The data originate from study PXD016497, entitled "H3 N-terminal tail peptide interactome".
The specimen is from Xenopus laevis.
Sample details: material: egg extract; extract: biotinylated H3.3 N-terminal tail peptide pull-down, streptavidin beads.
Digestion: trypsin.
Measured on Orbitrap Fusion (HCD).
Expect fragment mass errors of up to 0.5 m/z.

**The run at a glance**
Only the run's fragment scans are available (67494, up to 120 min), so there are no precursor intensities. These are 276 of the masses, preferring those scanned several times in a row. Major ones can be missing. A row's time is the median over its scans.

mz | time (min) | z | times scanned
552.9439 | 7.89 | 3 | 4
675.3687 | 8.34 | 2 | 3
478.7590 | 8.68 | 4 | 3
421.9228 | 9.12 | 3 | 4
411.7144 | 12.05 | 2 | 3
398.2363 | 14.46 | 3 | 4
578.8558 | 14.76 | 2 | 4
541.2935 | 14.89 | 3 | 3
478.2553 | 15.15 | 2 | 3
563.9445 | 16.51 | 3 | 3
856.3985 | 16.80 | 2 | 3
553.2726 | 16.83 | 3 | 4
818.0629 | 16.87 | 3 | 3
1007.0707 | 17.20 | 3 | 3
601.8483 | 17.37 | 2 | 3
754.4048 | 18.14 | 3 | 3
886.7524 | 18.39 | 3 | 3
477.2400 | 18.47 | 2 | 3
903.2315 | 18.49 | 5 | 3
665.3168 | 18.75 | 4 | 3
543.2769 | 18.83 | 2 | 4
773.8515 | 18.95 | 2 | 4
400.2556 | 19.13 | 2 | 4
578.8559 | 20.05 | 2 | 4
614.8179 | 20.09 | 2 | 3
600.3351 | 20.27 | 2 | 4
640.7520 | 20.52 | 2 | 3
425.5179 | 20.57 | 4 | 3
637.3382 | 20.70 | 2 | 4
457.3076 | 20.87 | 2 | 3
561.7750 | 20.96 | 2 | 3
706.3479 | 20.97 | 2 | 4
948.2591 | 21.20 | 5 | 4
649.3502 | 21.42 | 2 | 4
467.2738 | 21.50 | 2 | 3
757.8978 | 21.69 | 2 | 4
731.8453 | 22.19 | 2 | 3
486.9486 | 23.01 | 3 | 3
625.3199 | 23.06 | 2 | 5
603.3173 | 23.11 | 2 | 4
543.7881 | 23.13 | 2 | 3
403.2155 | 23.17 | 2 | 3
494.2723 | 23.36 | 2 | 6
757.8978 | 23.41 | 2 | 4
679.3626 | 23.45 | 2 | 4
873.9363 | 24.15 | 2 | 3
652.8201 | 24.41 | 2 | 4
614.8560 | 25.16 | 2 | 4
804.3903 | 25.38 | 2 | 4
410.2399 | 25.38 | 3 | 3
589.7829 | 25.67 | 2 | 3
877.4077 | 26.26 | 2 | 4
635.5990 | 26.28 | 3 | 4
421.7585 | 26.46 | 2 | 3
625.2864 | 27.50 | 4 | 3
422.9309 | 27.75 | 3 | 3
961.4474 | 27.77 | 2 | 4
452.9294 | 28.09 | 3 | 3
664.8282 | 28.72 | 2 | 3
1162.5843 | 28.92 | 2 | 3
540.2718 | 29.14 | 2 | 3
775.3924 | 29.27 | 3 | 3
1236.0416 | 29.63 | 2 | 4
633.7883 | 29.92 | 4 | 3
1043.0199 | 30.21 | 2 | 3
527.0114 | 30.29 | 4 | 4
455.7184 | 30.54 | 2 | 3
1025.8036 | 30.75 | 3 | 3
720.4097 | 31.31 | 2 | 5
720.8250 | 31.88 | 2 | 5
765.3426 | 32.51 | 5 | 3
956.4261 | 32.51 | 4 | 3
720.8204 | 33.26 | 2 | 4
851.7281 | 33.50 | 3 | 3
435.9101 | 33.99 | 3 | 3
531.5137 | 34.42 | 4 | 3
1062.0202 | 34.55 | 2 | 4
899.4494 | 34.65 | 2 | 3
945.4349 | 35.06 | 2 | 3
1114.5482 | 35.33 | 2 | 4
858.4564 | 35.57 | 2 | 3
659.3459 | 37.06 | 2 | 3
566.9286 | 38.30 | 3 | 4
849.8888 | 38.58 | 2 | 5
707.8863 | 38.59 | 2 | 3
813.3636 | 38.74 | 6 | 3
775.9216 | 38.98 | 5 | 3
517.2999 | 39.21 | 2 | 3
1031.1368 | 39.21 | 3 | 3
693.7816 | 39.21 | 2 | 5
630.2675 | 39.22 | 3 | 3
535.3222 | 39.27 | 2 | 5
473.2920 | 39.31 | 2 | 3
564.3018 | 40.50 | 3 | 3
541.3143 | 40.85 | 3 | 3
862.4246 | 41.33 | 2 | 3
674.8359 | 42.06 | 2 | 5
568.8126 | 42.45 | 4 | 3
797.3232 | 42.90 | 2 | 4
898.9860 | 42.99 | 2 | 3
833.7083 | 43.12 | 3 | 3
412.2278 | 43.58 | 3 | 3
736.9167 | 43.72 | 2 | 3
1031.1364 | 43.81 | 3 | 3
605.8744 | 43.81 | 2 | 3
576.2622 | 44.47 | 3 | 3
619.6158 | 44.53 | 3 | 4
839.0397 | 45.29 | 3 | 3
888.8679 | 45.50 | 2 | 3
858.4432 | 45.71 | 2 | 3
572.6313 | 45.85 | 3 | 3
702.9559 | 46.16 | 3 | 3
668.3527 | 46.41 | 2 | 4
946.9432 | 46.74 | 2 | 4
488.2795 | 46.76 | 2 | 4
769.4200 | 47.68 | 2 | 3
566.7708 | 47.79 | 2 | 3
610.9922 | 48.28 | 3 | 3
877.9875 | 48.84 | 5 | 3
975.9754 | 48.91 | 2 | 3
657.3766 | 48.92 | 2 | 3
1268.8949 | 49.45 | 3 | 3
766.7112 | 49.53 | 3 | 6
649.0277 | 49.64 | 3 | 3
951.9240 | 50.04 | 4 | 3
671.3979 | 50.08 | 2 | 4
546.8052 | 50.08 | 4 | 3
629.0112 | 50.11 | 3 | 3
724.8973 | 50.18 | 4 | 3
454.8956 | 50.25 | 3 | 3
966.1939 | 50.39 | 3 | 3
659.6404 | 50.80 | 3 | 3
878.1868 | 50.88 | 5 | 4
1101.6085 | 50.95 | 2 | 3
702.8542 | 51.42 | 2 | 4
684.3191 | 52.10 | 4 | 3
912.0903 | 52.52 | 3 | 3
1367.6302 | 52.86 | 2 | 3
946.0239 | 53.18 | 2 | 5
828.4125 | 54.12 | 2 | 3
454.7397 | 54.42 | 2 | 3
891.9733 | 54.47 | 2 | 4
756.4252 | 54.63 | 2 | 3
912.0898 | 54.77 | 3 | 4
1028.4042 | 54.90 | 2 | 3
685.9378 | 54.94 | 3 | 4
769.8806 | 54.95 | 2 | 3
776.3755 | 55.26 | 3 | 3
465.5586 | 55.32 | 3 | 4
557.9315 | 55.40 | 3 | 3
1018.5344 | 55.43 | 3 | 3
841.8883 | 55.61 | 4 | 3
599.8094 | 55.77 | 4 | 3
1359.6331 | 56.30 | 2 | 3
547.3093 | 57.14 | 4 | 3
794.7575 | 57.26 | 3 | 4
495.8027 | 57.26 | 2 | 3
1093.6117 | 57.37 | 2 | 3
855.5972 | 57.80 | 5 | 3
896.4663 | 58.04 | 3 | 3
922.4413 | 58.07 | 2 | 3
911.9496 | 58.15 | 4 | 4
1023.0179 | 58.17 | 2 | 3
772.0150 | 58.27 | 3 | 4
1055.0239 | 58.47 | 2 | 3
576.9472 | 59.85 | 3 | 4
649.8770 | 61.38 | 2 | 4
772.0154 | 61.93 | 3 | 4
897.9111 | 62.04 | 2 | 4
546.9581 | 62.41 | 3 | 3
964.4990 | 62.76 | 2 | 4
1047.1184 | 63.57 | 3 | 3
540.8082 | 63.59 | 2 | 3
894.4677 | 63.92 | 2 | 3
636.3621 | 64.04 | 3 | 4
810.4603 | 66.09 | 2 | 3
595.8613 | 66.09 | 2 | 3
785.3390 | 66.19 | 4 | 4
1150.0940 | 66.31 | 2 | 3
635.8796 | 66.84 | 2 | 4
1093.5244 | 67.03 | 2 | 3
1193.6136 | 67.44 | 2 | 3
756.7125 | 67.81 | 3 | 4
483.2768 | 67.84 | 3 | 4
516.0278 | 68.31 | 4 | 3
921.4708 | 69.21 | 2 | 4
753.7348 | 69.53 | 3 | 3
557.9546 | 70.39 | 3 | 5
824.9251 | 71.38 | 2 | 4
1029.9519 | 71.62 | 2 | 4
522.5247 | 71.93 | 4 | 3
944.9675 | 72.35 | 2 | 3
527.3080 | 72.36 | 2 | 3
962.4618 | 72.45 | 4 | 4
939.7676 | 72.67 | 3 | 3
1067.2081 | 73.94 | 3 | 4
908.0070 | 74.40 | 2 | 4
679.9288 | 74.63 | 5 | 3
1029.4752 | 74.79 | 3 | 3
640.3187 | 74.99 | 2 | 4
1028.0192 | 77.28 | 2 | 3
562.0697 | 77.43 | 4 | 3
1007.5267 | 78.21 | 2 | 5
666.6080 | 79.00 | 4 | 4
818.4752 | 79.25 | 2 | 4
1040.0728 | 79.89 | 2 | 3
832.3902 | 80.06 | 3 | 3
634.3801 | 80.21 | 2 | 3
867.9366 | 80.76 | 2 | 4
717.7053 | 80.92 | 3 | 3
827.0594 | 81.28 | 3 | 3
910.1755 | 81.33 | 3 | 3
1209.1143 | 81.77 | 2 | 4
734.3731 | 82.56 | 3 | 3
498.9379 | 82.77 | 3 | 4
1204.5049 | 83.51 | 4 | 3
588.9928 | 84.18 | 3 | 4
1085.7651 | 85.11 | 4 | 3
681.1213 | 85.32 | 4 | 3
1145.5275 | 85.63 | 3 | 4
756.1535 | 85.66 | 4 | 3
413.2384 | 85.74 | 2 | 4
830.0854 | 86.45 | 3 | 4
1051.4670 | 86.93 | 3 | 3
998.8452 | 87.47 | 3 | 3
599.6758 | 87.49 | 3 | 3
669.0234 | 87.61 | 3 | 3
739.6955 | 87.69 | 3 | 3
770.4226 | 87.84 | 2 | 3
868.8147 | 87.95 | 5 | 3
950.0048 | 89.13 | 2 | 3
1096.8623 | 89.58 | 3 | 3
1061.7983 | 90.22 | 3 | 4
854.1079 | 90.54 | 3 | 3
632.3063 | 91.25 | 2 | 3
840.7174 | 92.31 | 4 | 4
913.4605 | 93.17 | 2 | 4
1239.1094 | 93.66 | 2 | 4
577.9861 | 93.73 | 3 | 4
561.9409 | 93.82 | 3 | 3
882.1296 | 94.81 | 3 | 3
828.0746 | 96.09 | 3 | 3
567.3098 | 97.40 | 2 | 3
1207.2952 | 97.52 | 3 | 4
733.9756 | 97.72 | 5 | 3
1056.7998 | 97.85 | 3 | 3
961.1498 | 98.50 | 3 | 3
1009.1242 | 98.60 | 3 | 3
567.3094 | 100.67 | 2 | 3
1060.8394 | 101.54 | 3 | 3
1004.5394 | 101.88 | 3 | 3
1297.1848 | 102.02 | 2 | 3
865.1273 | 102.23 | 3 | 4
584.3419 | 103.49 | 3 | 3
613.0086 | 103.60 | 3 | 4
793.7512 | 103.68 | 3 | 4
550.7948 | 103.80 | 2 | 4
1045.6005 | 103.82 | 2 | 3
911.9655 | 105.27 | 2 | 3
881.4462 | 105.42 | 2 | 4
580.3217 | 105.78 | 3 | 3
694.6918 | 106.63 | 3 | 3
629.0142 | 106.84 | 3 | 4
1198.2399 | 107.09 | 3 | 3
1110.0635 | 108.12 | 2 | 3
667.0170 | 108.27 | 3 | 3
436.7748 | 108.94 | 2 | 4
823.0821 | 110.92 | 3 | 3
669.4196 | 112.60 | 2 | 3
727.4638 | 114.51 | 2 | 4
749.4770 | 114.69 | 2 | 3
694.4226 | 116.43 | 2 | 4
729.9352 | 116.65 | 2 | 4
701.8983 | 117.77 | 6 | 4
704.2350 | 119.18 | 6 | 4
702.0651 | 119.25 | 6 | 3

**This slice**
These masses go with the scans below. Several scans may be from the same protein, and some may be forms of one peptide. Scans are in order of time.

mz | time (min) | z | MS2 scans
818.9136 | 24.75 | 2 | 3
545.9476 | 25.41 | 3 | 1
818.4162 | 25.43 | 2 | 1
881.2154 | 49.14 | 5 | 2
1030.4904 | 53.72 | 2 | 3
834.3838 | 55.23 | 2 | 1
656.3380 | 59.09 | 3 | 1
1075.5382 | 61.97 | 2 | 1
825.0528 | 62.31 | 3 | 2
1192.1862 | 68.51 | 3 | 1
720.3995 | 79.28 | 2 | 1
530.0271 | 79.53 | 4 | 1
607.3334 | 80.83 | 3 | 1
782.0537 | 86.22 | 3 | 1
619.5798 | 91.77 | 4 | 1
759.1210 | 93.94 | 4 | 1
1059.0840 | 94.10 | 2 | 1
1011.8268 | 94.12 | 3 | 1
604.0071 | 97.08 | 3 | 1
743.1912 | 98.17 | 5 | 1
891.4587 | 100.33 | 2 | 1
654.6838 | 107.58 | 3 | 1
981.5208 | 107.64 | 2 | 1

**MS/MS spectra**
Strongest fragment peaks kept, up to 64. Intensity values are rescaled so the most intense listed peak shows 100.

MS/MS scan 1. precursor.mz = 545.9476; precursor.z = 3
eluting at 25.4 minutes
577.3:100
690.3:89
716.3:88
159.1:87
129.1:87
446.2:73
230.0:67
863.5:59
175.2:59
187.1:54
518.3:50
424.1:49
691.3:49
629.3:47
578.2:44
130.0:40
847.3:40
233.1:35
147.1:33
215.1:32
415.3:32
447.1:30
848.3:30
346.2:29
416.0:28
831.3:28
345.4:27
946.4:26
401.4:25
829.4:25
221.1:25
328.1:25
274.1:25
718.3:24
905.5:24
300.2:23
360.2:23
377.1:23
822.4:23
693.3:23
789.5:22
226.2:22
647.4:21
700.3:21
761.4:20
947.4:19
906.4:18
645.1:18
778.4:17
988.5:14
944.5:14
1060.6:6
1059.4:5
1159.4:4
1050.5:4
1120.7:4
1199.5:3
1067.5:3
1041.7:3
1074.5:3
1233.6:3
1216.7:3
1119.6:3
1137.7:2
Best hit: EHIHSNEVIMTIGR
Probability correct: 99%
Alternative assignments: nothing close
Protein: Translation initiation factor eIF2B subunit beta (eif2b2.L, A0A1L8F992)
Ions assigned: 175.2 y1; 328.1 y3-NH3; 346.2 y6 2+; 415.3 b7-H2O 2+; 424.1 b7 2+; 446.2 y4; 447.1 y4 isotope; 577.3 y5; 578.2 y5 isotope; 629.3 y11 2+; 690.3 y6; 691.3 y6 isotope; 700.3 b6-H2O; 718.3 b6; 789.5 y7; 829.4 b7-H2O; 847.3 b7; 946.4 b8; 947.4 b8 isotope; 1059.4 b9; 1119.6 y10

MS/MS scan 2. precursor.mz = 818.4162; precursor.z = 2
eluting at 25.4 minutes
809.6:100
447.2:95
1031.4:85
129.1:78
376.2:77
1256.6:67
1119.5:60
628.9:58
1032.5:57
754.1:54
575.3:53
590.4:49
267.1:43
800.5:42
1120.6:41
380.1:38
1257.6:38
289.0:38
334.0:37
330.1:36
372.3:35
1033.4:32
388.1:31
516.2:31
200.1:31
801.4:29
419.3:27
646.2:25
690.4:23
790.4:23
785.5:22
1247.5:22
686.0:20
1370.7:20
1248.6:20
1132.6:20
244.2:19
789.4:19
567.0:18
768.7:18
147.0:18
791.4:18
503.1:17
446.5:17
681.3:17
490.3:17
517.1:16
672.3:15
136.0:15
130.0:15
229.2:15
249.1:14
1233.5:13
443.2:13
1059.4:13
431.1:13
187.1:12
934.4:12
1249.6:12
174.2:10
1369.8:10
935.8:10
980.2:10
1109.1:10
The same neutral mass as scan 1, at another charge and at about the same time. Shared peaks include that scan's b9, y6, y7, y10 and y11 2+.
Best hit: EHIHSNEVIMTIGR
Probability correct: 99%
Alternative assignments: nothing close
Protein: Translation initiation factor eIF2B subunit beta (eif2b2.L, A0A1L8F992)
Ions assigned: 249.1 b2-H2O; 267.1 b2; 380.1 b3; 628.9 y11 2+; 672.3 y6-H2O; 690.4 y6; 754.1 y13 2+; 789.4 y7; 809.6 p-H2O 2+; 1032.5 y9; 1033.4 y9 isotope; 1059.4 b9; 1119.5 y10; 1120.6 y10 isotope; 1256.6 y11; 1257.6 y11 isotope; 1369.8 y12

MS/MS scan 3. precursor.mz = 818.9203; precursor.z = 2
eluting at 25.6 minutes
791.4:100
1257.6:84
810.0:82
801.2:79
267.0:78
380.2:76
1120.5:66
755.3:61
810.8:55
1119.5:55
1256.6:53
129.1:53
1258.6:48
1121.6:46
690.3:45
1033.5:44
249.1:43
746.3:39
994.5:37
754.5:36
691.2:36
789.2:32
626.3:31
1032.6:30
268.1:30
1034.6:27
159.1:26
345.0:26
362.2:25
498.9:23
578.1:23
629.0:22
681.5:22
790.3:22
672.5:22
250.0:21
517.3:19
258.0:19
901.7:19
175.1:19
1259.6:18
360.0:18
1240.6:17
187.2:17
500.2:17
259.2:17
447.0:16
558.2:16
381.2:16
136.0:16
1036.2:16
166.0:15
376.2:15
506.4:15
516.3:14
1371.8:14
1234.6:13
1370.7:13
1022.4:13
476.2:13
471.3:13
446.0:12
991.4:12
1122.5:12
Best hit: EHIHSNEVIMTIGR via the M+1 peak
Probability correct: 95%
Alternative assignments: nothing close
Protein: Translation initiation factor eIF2B subunit beta (eif2b2.L, A0A1L8F992)
Ions assigned: 175.1 y1; 267.0 b2; 362.2 b3-H2O; 380.2 b3; 381.2 b3 isotope; 500.2 b4-NH3; 517.3 b4; 629.0 y11 2+; 690.3 y6; 1032.6 y9; 1119.5 y10; 1256.6 y11

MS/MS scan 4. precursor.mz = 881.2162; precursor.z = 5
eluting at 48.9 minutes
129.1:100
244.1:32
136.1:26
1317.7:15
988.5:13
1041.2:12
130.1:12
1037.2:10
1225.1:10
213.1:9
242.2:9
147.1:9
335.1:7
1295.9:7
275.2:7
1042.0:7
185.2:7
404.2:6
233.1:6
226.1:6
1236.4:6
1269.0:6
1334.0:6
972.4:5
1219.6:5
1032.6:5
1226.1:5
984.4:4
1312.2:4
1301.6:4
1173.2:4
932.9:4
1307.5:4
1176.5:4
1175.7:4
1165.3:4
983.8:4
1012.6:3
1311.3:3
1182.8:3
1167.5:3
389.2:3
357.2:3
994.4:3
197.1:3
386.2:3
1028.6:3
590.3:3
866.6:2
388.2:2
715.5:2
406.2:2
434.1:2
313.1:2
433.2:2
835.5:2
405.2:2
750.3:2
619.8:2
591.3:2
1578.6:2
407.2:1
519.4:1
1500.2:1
Best hit: no reliable match

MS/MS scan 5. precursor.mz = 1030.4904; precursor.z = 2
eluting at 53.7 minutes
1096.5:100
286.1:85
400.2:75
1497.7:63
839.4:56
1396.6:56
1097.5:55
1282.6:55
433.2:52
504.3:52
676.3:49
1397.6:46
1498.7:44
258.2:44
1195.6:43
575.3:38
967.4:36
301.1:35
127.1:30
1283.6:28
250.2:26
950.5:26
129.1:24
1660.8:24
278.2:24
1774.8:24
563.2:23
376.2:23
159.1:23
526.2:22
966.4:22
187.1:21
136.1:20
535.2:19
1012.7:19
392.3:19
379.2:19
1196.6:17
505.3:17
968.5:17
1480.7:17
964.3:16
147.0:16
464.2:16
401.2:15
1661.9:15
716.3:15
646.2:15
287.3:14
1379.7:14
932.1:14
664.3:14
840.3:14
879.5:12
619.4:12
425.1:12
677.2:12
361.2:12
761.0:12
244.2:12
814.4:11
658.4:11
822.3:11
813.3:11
Best hit: VWNYTNSVEQYTAAGGTAK
Probability correct: 99%
Alternative assignments: nothing close
Protein: Argininosuccinate lyase (asl.L, A0A974DQG9)
Ions assigned: 129.1 y1-H2O; 136.1 immonium Y; 147.0 y1; 159.1 immonium W; 258.2 a2; 286.1 b2; 301.1 y3-H2O; 376.2 y4; 400.2 b3; 401.2 b3 isotope; 433.2 y5; 504.3 y6; 505.3 y6 isotope; 535.2 a4; 563.2 b4; 575.3 y7; 646.2 b5-H2O; 658.4 y8-H2O; 664.3 b5; 676.3 y8; 677.2 y8 isotope; 839.4 y9; 840.3 y9 isotope; 950.5 y10-NH3; 964.3 b8; 967.4 y10; 968.5 y10 isotope; 1096.5 y11; 1097.5 y11 isotope; 1195.6 y12; 1196.6 y12 isotope; 1282.6 y13; 1283.6 y13 isotope; 1396.6 y14; 1397.6 y14 isotope; 1480.7 y15-NH3; 1497.7 y15; 1498.7 y15 isotope; 1660.8 y16; 1661.9 y16 isotope; 1774.8 y17

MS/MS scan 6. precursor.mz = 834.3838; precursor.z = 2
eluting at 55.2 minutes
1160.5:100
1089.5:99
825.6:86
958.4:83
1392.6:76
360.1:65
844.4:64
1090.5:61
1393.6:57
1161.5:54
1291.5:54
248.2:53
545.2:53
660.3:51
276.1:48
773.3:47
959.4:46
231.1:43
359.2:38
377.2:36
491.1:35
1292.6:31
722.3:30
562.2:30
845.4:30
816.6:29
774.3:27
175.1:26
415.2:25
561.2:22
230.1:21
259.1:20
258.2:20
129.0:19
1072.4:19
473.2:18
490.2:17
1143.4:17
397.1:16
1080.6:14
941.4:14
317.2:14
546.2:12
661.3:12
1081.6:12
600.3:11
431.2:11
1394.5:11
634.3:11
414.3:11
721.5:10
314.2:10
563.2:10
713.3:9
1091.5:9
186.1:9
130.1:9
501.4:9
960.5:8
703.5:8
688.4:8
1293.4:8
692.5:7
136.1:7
Best hit: QFTMAMNALDNNAAR
Probability correct: 99%
Alternative assignments: nothing close
Protein: SUMO-activating enzyme subunit 2-A (uba2-a, Q642Q1) (or a close relative)
Ions assigned: 175.1 y1; 248.2 a2; 258.2 b2-H2O; 259.1 b2-NH3; 276.1 b2; 317.2 y3; 359.2 b3-H2O; 360.1 b3-NH3; 377.2 b3; 431.2 y4; 490.2 b4-H2O; 491.1 b4-NH3; 545.2 y5; 546.2 y5 isotope; 561.2 b5-H2O; 562.2 b5-NH3; 563.2 b5-NH3 isotope; 660.3 y6; 661.3 y6 isotope; 692.5 b6-H2O; 773.3 y7; 774.3 y7 isotope; 825.6 p-H2O 2+; 844.4 y8; 845.4 y8 isotope; 941.4 y9-NH3; 958.4 y9; 959.4 y9 isotope; 1072.4 y10-NH3; 1089.5 y10; 1090.5 y10 isotope; 1143.4 y11-NH3; 1160.5 y11; 1161.5 y11 isotope; 1291.5 y12; 1292.6 y12 isotope; 1392.6 y13; 1393.6 y13 isotope

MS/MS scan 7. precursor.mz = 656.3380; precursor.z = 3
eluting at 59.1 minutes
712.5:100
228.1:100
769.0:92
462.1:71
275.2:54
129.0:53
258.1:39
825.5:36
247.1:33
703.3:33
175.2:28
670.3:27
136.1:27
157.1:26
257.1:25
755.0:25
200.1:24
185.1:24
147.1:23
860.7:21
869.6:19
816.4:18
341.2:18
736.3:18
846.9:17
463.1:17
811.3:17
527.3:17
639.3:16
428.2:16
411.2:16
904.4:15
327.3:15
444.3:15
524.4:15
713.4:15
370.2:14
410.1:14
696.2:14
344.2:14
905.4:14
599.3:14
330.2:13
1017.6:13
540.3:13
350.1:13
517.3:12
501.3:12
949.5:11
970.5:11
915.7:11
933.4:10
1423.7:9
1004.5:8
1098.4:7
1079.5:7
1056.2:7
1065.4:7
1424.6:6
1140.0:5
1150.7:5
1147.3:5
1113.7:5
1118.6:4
Best hit: KRIEPPVEEDDDIIALD
Probability correct: 99%
Alternative assignments: nothing close
Protein: SUMO-activating enzyme subunit 2-A (uba2-a, Q642Q1) (or a close relative)
Ions assigned: 200.1 b3 2+; 247.1 y2; 257.1 a2; 370.2 a3; 411.2 b7 2+; 527.3 b4; 540.3 b9 2+; 703.3 b6-H2O or b12-H2O 2+; 712.5 b12 2+; 769.0 b13 2+; 816.4 b14-H2O 2+; 825.5 b14 2+; 949.5 b8; 1147.3 y10; 1423.7 b12; 1424.6 b12 isotope

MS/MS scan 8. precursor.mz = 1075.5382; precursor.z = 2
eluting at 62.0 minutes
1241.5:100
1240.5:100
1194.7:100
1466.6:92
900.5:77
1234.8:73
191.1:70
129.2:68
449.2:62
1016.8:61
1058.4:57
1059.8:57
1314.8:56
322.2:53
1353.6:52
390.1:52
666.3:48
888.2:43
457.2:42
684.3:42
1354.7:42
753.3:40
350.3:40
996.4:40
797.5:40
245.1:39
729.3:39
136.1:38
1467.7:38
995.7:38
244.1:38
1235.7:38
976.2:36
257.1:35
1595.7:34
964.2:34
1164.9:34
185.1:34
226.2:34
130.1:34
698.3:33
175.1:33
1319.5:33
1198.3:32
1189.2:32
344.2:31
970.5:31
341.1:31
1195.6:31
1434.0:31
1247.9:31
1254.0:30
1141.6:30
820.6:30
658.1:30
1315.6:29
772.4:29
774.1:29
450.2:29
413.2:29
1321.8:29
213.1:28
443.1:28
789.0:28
Best hit: VSQQLQLIDEQDSYIQSR
Probability correct: 99%
Alternative assignments: nothing close
Protein: Syntaxin-5 (stx5.L, A0A8J1MU66)
Ions assigned: 136.1 immonium Y; 175.1 y1; 390.1 y3; 443.1 b4; 666.3 y5; 684.3 b6; 753.3 y6; 789.0 y13-H2O 2+; 797.5 b7; 996.4 y8; 1240.5 y10; 1353.6 y11; 1354.7 y11 isotope; 1466.6 y12; 1467.7 y12 isotope

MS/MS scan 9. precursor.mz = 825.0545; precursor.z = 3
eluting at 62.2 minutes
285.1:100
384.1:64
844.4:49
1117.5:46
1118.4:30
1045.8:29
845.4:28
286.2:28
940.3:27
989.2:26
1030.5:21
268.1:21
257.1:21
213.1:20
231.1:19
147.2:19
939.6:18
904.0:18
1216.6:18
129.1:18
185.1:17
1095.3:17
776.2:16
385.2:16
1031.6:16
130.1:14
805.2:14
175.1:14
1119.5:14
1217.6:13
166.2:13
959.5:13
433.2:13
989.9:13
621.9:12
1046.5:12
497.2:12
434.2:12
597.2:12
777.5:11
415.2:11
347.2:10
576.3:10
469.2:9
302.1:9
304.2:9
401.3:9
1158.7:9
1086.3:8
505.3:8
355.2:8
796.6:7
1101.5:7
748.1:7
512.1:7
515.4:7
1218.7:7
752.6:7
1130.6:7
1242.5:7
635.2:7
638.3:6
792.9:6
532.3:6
Best hit: FHVIVAE[-18.0106]CAPFCQGHEM[+15.9949]AASLSK
Probability correct: 45%
Alternative assignments: FHVIVAECAPFCQGHE[-18.0106]M[+15.9949]AASLSK (15%)
The site of the modification is ambiguous.
Protein: Translation initiation factor eIF2B subunit beta (eif2b2.L, A0A1L8F992), if the peptide is right
Ions assigned (best match): 129.1 y1-H2O; 147.2 y1; 257.1 a2; 285.1 b2; 347.2 y3; 384.1 b3; 385.2 b3 isotope; 497.2 b4; 505.3 y5; 576.3 y6; 796.6 y15 2+; 904.0 y17 2+; 939.6 y18 2+; 940.3 b17-H2O 2+; 989.2 y19 2+ or y9; 1045.8 y20 2+; 1046.5 y10; 1095.3 y21 2+

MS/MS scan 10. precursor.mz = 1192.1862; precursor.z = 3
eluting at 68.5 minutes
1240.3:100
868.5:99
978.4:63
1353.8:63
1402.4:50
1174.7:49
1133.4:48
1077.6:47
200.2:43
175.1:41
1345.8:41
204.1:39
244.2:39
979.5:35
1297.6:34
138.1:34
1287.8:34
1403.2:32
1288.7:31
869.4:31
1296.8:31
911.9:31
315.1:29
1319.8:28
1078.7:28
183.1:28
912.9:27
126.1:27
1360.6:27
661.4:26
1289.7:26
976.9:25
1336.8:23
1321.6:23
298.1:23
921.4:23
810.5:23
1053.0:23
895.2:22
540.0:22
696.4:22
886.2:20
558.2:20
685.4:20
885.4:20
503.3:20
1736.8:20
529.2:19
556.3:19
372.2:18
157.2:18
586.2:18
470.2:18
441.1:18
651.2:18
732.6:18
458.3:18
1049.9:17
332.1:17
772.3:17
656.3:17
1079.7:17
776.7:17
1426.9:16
Best hit: AQDQDDVLIVDS[+79.9663]DEESPSSSNADVGMESASLKR
Probability correct: 70%
Alternative assignments: AQDQDDVLIVDSDEES[+79.9663]PSSSNADVGMESASLKR (20%)
The site of the modification is ambiguous.
Protein: SUMO-activating enzyme subunit 2-A (uba2-a, Q642Q1) (or a close relative)
Ions assigned (best match): 157.2 y1-H2O; 175.1 y1; 183.1 b2-NH3; 200.2 b2; 298.1 b3-NH3; 315.1 b3; 503.3 y4; 556.3 y5-H2O; 558.2 b5; 656.3 b6-NH3; 661.4 y6; 732.6 y21 3+ or y14 2+; 772.3 b7; 868.5 y17 2+; 885.4 b8; 911.9 y18 2+; 921.4 y8; 976.9 y19 2+; 978.4 y9; 979.5 y9 isotope; 1077.6 y10; 1078.7 y10 isotope; 1296.8 y25-H3PO4 2+; 1336.8 y25-H2O 2+; 1345.8 y25 2+; 1360.6 y13-NH3; 1402.4 y26 2+

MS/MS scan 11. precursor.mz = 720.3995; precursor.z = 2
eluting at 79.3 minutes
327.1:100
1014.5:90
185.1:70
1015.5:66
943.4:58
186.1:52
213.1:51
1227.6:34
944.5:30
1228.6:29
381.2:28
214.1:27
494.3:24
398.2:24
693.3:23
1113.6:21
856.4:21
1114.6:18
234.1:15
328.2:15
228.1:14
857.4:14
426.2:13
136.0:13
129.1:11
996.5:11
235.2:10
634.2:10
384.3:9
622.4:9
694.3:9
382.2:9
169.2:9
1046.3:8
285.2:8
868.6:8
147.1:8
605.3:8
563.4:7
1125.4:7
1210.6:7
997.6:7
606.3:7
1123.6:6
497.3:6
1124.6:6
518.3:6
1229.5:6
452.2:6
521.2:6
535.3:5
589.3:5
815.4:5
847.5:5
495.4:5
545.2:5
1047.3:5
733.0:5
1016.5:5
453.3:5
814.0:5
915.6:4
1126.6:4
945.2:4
Best hit: VLNVASYAQLFSK
Probability correct: 99%
Alternative assignments: nothing close
Protein: SUMO-activating enzyme subunit 2-A (uba2-a, Q642Q1) (or a close relative)
Ions assigned: 129.1 y1-H2O; 136.0 immonium Y; 147.1 y1; 185.1 a2; 213.1 b2; 234.1 y2; 327.1 b3; 381.2 y3; 382.2 y3 isotope; 398.2 a4; 426.2 b4; 494.3 y4; 495.4 y4 isotope; 497.3 b5; 622.4 y5; 693.3 y6; 694.3 y6 isotope; 856.4 y7; 857.4 y7 isotope; 943.4 y8; 944.5 y8 isotope; 996.5 y9-H2O; 997.6 y9-H2O isotope; 1014.5 y9; 1015.5 y9 isotope; 1113.6 y10; 1114.6 y10 isotope; 1210.6 y11-NH3; 1227.6 y11; 1228.6 y11 isotope

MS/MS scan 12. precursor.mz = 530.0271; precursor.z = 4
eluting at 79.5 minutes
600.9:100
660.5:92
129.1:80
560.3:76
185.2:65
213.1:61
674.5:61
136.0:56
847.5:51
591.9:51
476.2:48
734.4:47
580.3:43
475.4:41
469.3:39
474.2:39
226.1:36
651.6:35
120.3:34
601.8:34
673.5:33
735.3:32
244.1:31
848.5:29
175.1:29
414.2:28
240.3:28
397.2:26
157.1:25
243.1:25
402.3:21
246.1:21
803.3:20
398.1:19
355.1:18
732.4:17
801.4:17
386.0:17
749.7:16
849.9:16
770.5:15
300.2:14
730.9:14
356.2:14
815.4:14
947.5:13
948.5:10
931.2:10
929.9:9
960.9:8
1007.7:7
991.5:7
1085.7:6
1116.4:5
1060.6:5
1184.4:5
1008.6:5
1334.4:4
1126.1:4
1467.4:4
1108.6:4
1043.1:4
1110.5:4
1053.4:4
Best hit: no peptide assigned

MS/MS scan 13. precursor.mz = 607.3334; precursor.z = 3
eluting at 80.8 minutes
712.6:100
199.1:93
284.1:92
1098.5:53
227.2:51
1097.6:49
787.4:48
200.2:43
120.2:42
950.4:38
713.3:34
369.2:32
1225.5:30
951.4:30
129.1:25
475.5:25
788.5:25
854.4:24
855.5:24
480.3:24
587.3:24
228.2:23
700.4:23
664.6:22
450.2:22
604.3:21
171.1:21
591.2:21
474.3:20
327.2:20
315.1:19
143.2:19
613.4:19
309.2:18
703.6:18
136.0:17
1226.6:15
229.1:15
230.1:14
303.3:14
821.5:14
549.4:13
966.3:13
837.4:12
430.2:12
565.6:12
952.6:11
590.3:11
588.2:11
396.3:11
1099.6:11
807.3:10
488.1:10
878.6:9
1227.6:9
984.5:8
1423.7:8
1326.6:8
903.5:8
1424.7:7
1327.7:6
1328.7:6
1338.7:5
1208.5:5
Best hit: LLGIPTQFYSLHFQR
Probability correct: 99%
Alternative assignments: nothing close
Protein: Pre-mRNA-processing factor 39 (prpf39, Q4KLU2)
Ions assigned: 120.2 immonium F; 136.0 immonium Y; 199.1 a2; 227.2 b2; 284.1 b3; 303.3 y2; 369.2 a4; 450.2 y3; 475.5 y11 3+ or y7 2+; 549.4 y8 2+; 587.3 y4; 588.2 y4 isotope; 604.3 y9-H2O 2+; 613.4 y9 2+; 700.4 y5; 712.6 y11 2+; 787.4 y6; 788.5 y6 isotope; 854.4 y14 2+; 950.4 y7; 1097.6 y8; 1208.5 y9-NH3; 1225.5 y9; 1226.6 y9 isotope; 1326.6 y10; 1327.7 y10 isotope; 1423.7 y11; 1424.7 y11 isotope

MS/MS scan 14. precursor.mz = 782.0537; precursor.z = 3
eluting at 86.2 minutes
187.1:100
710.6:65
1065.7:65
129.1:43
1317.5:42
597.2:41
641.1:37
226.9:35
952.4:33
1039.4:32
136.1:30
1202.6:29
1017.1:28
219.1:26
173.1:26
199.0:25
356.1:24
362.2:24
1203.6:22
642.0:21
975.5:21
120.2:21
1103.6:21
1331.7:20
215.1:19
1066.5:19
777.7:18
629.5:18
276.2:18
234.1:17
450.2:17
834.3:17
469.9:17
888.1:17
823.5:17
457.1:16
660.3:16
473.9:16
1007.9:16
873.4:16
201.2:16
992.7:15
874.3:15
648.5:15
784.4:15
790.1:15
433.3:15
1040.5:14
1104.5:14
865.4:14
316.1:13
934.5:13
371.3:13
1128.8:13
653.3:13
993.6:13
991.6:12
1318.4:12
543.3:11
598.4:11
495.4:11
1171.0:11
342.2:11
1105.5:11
Best hit: TLPEETLTKEVDDYIFSESK
Probability correct: 99%
Alternative assignments: nothing close
Protein: Apoptosis inhibitor 5-A (api5-a, Q6DDM4)
Ions assigned: 120.2 immonium F; 129.1 y1-H2O; 136.1 immonium Y; 187.1 a2; 215.1 b2; 234.1 y2; 433.3 y4-NH3; 450.2 y4; 597.2 y5; 598.4 y5 isotope; 653.3 b6-H2O; 710.6 y6; 784.4 b7; 865.4 b15-H2O 2+; 873.4 y7; 888.1 y15 2+; 952.4 y16 2+; 991.6 b17 2+; 1017.1 y17 2+; 1065.7 y18 2+; 1103.6 y9; 1104.5 y9 isotope; 1202.6 y10; 1203.6 y10 isotope; 1331.7 y11

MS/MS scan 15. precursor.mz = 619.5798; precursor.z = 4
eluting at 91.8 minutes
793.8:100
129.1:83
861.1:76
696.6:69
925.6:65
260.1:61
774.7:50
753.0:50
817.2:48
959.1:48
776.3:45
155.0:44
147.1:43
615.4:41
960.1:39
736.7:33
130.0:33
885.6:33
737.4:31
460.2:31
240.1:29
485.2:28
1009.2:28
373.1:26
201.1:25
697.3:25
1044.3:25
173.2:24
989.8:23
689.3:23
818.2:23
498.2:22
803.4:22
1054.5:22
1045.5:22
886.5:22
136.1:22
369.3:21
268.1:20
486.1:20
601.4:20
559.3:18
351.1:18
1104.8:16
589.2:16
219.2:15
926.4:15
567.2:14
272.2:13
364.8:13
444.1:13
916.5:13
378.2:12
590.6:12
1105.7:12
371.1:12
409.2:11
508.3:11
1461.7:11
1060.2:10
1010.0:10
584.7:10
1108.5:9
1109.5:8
Best hit: PGITEKESELSERIEAFVAELK
Probability correct: 99%
Alternative assignments: nothing close
Protein: Translation initiation factor eIF2B subunit beta (eif2b2.L, A0A1L8F992)
Ions assigned: 129.1 y1-H2O; 147.1 y1; 155.0 b2; 240.1 a3; 260.1 y2; 268.1 b3; 351.1 b4-H2O; 369.3 b4; 371.1 y3-H2O; 378.2 b7 2+; 460.2 y4; 498.2 b5; 559.3 y5; 567.2 b15 3+; 615.4 p-H2O 4+; 689.3 y6-NH3; 696.6 y12 2+ or b19 3+; 736.7 y19 3+; 737.4 b7-H2O; 753.0 y13 2+; 774.7 y20 3+; 776.3 b14-H2O 2+; 793.8 y21 3+; 817.2 y14 2+; 861.1 y15 2+; 885.6 b16 2+; 916.5 y16-H2O 2+; 925.6 y16 2+; 959.1 b17 2+; 989.8 y17 2+; 1044.3 b19 2+; 1054.5 y18 2+; 1104.8 y19 2+; 1108.5 b20 2+

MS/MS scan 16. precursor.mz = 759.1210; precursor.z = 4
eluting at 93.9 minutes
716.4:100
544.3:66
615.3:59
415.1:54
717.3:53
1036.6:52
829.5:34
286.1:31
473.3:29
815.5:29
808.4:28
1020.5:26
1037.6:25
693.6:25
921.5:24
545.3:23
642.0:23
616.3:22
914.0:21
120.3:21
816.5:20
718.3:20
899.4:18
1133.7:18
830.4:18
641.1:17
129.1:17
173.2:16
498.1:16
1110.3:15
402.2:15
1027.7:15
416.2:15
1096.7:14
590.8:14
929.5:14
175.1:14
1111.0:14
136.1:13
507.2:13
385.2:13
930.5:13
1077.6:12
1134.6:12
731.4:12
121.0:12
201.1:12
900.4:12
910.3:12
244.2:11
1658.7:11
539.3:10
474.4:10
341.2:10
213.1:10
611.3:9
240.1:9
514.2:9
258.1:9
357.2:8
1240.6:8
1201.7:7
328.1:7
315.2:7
Best hit: EKGDGAELVWDKDDVPAMDFVTAAANLR
Probability correct: 99%
Alternative assignments: nothing close
Protein: SUMO-activating enzyme subunit 2-A (uba2-a, Q642Q1) (or a close relative)
Ions assigned: 175.1 y1; 240.1 b2-H2O; 244.2 b5 2+; 258.1 b2; 315.2 b3; 385.2 y3-NH3; 402.2 y3; 473.3 y4; 474.4 y4 isotope; 539.3 y10 2+; 544.3 y5; 545.3 y5 isotope; 615.3 y6; 616.3 y6 isotope; 716.4 y7; 717.3 y7 isotope; 815.5 y8; 829.5 b15 2+; 899.4 b9; 900.4 b9 isotope; 1027.7 b19-H2O 2+; 1036.6 b19 2+; 1077.6 y10; 1110.3 b20 2+

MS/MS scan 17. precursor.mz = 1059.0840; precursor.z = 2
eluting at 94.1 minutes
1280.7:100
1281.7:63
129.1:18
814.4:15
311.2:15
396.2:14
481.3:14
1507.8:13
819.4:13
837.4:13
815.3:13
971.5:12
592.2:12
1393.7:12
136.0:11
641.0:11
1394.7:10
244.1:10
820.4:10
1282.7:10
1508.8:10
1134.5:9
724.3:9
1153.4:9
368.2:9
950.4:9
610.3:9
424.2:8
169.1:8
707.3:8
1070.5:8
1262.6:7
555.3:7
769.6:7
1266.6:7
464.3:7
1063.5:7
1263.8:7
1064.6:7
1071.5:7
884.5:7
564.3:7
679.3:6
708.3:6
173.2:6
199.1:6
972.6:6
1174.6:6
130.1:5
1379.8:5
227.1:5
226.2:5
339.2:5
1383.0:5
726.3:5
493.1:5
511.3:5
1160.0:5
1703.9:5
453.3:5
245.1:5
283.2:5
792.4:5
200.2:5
Best hit: EGGLGPVNIPLVSDLTHSIAK
Probability correct: 99%
Alternative assignments: nothing close
Protein: Peroxiredoxin-2 (XELAEV_18019080mg, A0A974HUI4)
Ions assigned: 129.1 y1-H2O; 169.1 b2-H2O; 244.1 b3; 339.2 b4-H2O; 396.2 b5-H2O; 493.1 b6-H2O; 511.3 b6; 555.3 y5; 592.2 b7-H2O or y11 2+; 610.3 b7; 641.0 y12 2+; 707.3 b8-NH3; 724.3 b8; 769.6 y7; 819.4 b9-H2O; 837.4 b9; 884.5 y8; 950.4 b19 2+; 971.5 y9; 972.6 y9 isotope; 1070.5 y10; 1071.5 y10 isotope; 1262.6 y12-H2O; 1263.8 y12-H2O isotope; 1280.7 y12; 1281.7 y12 isotope; 1393.7 y13; 1394.7 y13 isotope; 1507.8 y14; 1508.8 y14 isotope; 1703.9 y16

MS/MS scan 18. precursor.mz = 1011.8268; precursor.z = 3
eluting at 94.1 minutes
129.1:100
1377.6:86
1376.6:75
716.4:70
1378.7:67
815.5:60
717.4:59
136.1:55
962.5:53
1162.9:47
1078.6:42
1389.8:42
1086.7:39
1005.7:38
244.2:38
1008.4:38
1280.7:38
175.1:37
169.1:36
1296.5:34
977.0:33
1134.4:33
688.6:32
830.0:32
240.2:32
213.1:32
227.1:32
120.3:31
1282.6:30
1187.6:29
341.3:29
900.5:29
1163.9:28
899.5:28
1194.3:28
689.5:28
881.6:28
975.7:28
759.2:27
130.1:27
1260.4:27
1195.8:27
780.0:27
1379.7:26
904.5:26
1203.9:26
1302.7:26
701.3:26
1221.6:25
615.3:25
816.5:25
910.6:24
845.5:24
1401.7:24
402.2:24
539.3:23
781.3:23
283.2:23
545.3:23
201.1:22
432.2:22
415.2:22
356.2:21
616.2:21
The same neutral mass as scan 16, in a different charge state and at about the same time. Recurring here: scan 16's b5 2+, b9, y1, y3, y6, y7, y8 and y10 2+.
Best hit: EKGDGAELVWDKDDVPAMDFVTAAANLR
Probability correct: 99%
Alternative assignments: nothing close
Protein: SUMO-activating enzyme subunit 2-A (uba2-a, Q642Q1) (or a close relative)
Ions assigned: 120.3 immonium F; 175.1 y1; 240.2 b2-H2O; 244.2 b5 2+; 402.2 y3; 539.3 y10 2+; 615.3 y6; 716.4 y7; 780.0 b14 2+; 815.5 y8; 816.5 y8 isotope; 881.6 b9-H2O; 899.5 b9; 904.5 b17-H2O 2+; 962.5 y9; 1302.7 y24 2+; 1376.6 y13

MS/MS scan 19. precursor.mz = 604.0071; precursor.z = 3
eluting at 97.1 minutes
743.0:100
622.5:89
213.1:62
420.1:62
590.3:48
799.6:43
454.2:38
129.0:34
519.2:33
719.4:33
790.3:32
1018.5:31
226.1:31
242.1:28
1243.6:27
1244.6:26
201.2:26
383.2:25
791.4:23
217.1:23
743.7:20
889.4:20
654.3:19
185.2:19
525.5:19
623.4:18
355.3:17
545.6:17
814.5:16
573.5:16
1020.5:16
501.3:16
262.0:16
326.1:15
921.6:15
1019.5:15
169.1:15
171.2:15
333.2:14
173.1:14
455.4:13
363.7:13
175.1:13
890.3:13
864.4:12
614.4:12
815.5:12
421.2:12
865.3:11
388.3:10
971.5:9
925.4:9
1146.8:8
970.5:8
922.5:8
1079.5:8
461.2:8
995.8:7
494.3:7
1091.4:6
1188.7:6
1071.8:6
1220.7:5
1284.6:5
Best hit: [+42.0106]-AVIGALPKEVAEAVSASR
Probability correct: 99%
Alternative assignments: nothing close
Protein: SUMO-activating enzyme subunit 2-A (uba2-a, Q642Q1) (or a close relative)
Ions assigned: 175.1 y1; 213.1 b2; 262.0 y2; 326.1 b3; 333.2 y3; 383.2 b4; 420.1 y4; 421.2 y4 isotope; 454.2 b5; 455.4 b5 isotope; 461.2 b9 2+; 519.2 y5; 590.3 y6; 622.5 y12 2+; 719.4 y7; 743.0 y15 2+; 790.3 y8; 799.6 y16 2+; 889.4 y9; 890.3 y9 isotope; 921.6 b9; 922.5 b9 isotope; 1018.5 y10; 1019.5 y10 isotope; 1020.5 b10; 1220.7 b12; 1243.6 y12; 1244.6 y12 isotope

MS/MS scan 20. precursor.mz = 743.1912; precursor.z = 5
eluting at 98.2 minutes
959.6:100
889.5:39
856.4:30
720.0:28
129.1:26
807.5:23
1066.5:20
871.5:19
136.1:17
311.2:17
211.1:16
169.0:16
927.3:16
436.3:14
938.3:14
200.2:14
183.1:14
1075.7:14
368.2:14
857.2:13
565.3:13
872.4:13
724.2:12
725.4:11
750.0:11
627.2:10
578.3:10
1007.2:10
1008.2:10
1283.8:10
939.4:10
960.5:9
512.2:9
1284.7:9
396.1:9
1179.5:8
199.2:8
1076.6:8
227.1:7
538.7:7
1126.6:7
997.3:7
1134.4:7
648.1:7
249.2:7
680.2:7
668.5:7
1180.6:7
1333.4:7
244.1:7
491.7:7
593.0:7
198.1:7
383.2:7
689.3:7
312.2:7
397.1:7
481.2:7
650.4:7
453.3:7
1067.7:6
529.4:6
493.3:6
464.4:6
Best hit: EGGLGPVNIPLVSDLTHSIAKDYGVLKEEDGVAYR
Probability correct: 99%
Alternative assignments: nothing close
Protein: Peroxiredoxin-2 (XELAEV_18019080mg, A0A974HUI4)
Ions assigned: 136.1 immonium Y; 169.0 b2-H2O; 244.1 b3; 396.1 b5-H2O; 493.3 b6-H2O; 565.3 y5; 668.5 y12 2+; 680.2 y6; 724.2 b8; 750.0 y13 2+; 807.5 y14 2+; 856.4 y23 3+; 871.5 y15 2+; 889.5 y24 3+; 938.3 y8; 939.4 y8 isotope; 959.6 y26 3+; 1007.2 y18 2+; 1066.5 y9; 1075.7 y19 2+; 1179.5 y10; 1180.6 y10 isotope; 1283.8 y23 2+; 1333.4 y24 2+

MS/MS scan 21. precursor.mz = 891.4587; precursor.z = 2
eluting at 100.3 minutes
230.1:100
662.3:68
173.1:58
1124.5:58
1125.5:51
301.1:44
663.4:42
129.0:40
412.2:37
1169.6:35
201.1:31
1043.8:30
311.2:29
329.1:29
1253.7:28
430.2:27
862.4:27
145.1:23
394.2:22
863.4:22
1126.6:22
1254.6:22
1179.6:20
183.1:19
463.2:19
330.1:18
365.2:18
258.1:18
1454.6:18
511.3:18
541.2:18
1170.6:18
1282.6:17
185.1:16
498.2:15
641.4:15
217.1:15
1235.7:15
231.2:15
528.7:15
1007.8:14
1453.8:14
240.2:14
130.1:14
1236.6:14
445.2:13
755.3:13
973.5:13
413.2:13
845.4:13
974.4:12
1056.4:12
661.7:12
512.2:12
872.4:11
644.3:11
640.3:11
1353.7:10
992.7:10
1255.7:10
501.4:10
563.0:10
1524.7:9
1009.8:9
Best hit: TAGVTVEPFW[+31.9898]PSLFAK
Probability correct: 90%
Alternative assignments: nothing close
Protein: Large ribosomal subunit protein P1 (rplp1.L, Q6P699)
Ions assigned: 129.0 y1-H2O; 145.1 a2; 173.1 b2; 201.1 y2-NH3; 230.1 b3; 301.1 a4; 311.2 b4-H2O; 329.1 b4; 365.2 y3; 412.2 b5-H2O; 413.2 b5-H2O isotope; 430.2 b5; 501.4 a6; 511.3 b6-H2O; 563.0 y9 2+; 640.3 b7-H2O; 662.3 y6; 755.3 b8; 862.4 y7-H2O; 1124.5 y9; 1125.5 y9 isotope; 1253.7 y10; 1254.6 y10 isotope; 1453.8 y12

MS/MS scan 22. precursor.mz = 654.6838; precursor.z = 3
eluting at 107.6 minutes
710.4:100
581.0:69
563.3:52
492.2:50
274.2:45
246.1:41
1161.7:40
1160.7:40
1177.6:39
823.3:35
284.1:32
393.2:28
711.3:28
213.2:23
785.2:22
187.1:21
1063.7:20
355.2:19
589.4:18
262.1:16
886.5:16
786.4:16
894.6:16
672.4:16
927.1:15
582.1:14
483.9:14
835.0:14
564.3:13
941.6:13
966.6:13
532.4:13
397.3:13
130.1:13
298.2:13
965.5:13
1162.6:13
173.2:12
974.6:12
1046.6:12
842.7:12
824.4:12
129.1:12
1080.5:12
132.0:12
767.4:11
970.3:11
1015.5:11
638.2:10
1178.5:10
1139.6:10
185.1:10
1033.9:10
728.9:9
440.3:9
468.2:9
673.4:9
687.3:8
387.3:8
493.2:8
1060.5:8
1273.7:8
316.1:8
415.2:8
Best hit: AGIETTVIPDAAIFAVMSR
Probability correct: 99%
Alternative assignments: nothing close
Protein: Translation initiation factor eIF2B subunit beta (eif2b2.L, A0A1L8F992)
Ions assigned: 129.1 b2; 262.1 y2; 393.2 y3; 492.2 y4; 493.2 y4 isotope; 563.3 y5; 564.3 y5 isotope; 589.4 y11 2+; 672.4 b7; 673.4 b7 isotope; 710.4 y6; 711.3 y6 isotope; 767.4 b8-H2O; 823.3 y7; 824.4 y7 isotope; 894.6 b18 2+; 965.5 y9; 1080.5 y10; 1139.6 b12; 1177.6 y11; 1178.5 y11 isotope

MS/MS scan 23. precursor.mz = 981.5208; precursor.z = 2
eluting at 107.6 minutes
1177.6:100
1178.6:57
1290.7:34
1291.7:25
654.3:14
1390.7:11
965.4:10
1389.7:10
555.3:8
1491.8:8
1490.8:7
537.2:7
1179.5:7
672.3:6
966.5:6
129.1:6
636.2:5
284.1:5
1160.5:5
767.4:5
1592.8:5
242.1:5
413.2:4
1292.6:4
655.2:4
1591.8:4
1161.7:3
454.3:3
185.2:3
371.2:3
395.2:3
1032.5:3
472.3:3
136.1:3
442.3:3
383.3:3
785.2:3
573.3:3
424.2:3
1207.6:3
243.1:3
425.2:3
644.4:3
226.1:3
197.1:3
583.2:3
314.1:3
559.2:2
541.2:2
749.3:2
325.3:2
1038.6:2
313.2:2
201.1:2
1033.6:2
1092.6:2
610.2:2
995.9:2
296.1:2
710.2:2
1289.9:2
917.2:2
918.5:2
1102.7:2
Same neutral mass as scan 22, at another charge and at about the same time. The peaks in common include that scan's b2, b7, y6, y9 and y11.
Best hit: AGIETTVIPDAAIFAVMSR
Probability correct: 99%
Alternative assignments: nothing close
Protein: Translation initiation factor eIF2B subunit beta (eif2b2.L, A0A1L8F992)
Ions assigned: 129.1 b2; 242.1 b3; 371.2 b4; 454.3 b5-H2O; 472.3 b5; 555.3 b6-H2O; 573.3 b6; 644.4 a7; 654.3 b7-H2O; 655.2 b7-H2O isotope; 672.3 b7; 710.2 y6; 767.4 b8-H2O; 965.4 y9; 966.5 y9 isotope; 1160.5 y11-NH3; 1161.7 y11-NH3 isotope; 1177.6 y11; 1178.6 y11 isotope; 1290.7 y12; 1291.7 y12 isotope; 1389.7 y13; 1390.7 y13 isotope; 1490.8 y14; 1491.8 y14 isotope; 1591.8 y15

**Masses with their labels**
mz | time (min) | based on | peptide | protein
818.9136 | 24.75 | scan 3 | EHIHSNEVIMTIGR via the M+1 peak | eif2b2.L
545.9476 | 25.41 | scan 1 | EHIHSNEVIMTIGR | eif2b2.L
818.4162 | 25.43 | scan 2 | EHIHSNEVIMTIGR | eif2b2.L
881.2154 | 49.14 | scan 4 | unlabelled | -
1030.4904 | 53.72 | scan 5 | VWNYTNSVEQYTAAGGTAK | asl.L
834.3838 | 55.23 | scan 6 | QFTMAMNALDNNAAR | uba2-a (or a close relative)
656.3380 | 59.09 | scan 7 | KRIEPPVEEDDDIIALD | uba2-a (or a close relative)
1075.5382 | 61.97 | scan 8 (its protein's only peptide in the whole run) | VSQQLQLIDEQDSYIQSR | stx5.L (rests on one peptide)
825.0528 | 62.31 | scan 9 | FHVIVAE[-18.0106]CAPFCQGHEM[+15.9949]AASLSK (only a guess) | eif2b2.L, if the peptide is right
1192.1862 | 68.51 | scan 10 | AQDQDDVLIVDS[+79.9663]DEESPSSSNADVGMESASLKR (site uncertain) | uba2-a (or a close relative)
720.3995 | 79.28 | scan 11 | VLNVASYAQLFSK | uba2-a (or a close relative)
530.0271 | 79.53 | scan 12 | unlabelled | -
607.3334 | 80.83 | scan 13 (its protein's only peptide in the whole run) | LLGIPTQFYSLHFQR | prpf39 (rests on one peptide)
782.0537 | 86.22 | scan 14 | TLPEETLTKEVDDYIFSESK | api5-a
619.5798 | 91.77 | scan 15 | PGITEKESELSERIEAFVAELK | eif2b2.L
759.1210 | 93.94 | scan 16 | EKGDGAELVWDKDDVPAMDFVTAAANLR | uba2-a (or a close relative)
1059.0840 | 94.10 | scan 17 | EGGLGPVNIPLVSDLTHSIAK | Peroxiredoxin-2 (A0A974HUI4)
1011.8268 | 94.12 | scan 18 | EKGDGAELVWDKDDVPAMDFVTAAANLR | uba2-a (or a close relative)
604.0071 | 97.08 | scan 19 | [+42.0106]-AVIGALPKEVAEAVSASR | uba2-a (or a close relative)
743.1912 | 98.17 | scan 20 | EGGLGPVNIPLVSDLTHSIAKDYGVLKEEDGVAYR | Peroxiredoxin-2 (A0A974HUI4)
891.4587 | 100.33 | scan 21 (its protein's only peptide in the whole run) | TAGVTVEPFW[+31.9898]PSLFAK | rplp1.L (rests on one peptide)
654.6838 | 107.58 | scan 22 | AGIETTVIPDAAIFAVMSR | eif2b2.L
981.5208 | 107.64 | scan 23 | AGIETTVIPDAAIFAVMSR | eif2b2.L

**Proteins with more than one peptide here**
- Scans 1, 2, 3, 15, 22 and 23: 3 peptides of Translation initiation factor eIF2B subunit beta (eif2b2.L, A0A1L8F992). These scans cover residues 2-23, 157-170 and 210-228 of its 351 residues. Scan 9 may belong here too.
- Scans 6, 7, 10, 11, 16, 18 and 19: 6 peptides of SUMO-activating enzyme subunit 2-A (uba2-a, Q642Q1). These scans cover residues 2-19, 108-122, 310-322, 333-360, 579-611 and 625-641 of its 641 residues. Each could also come from a close relative.
- Scans 17 and 20: 2 peptides of Peroxiredoxin-2 (XELAEV_18019080mg, A0A974HUI4). These scans cover residues 97-131 of its 202 residues.